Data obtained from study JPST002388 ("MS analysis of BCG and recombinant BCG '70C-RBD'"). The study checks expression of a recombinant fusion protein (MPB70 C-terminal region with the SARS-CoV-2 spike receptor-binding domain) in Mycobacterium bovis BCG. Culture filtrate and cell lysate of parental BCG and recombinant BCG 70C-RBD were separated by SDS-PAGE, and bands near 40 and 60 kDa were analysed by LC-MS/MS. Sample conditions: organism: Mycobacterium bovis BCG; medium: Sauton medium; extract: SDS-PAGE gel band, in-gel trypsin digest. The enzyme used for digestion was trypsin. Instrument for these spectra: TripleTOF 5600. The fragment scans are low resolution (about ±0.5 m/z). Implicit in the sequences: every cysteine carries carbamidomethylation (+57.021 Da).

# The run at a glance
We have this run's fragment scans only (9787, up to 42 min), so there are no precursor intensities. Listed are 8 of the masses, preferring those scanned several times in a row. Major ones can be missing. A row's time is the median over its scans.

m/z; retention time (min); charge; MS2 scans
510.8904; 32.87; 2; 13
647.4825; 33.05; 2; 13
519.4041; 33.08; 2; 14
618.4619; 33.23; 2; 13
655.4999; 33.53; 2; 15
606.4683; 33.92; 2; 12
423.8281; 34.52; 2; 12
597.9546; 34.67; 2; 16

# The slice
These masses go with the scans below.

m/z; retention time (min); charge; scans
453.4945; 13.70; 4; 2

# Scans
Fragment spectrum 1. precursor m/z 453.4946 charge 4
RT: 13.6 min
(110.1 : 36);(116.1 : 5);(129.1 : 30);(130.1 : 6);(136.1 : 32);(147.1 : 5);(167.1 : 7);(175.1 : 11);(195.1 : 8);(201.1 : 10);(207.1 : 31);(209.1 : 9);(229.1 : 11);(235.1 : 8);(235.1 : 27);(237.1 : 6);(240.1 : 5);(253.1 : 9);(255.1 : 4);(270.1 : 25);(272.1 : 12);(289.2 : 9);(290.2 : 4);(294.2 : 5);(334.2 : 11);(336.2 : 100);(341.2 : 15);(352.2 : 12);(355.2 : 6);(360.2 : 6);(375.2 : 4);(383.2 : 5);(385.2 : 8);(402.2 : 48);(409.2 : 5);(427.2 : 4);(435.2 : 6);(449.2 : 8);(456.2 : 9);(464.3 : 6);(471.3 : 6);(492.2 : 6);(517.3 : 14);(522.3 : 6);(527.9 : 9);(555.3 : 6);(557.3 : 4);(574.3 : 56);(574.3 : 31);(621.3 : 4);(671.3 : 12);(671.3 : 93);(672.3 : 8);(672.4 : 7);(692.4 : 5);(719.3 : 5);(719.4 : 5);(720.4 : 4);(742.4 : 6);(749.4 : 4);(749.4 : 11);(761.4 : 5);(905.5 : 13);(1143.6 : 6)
Ion assignments: y(1)+ (175.1), y(2)-H2O+ (270.1), b(2)+ (289.2), y(5)++ (336.2), b(7)++ (385.2), b(3)+ (402.2), y(3)-NH3+ (427.2), y(9)++ (557.3), y(10)++ (621.3), y(5)+ (671.3), y(5)+ isotope (672.3)
Leading candidate: [Acetyl]-MDLPAQAEELRARIR
Confidence in the match: 85%

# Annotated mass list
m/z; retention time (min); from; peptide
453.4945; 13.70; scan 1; [Acetyl]-MDLPAQAEELRARIR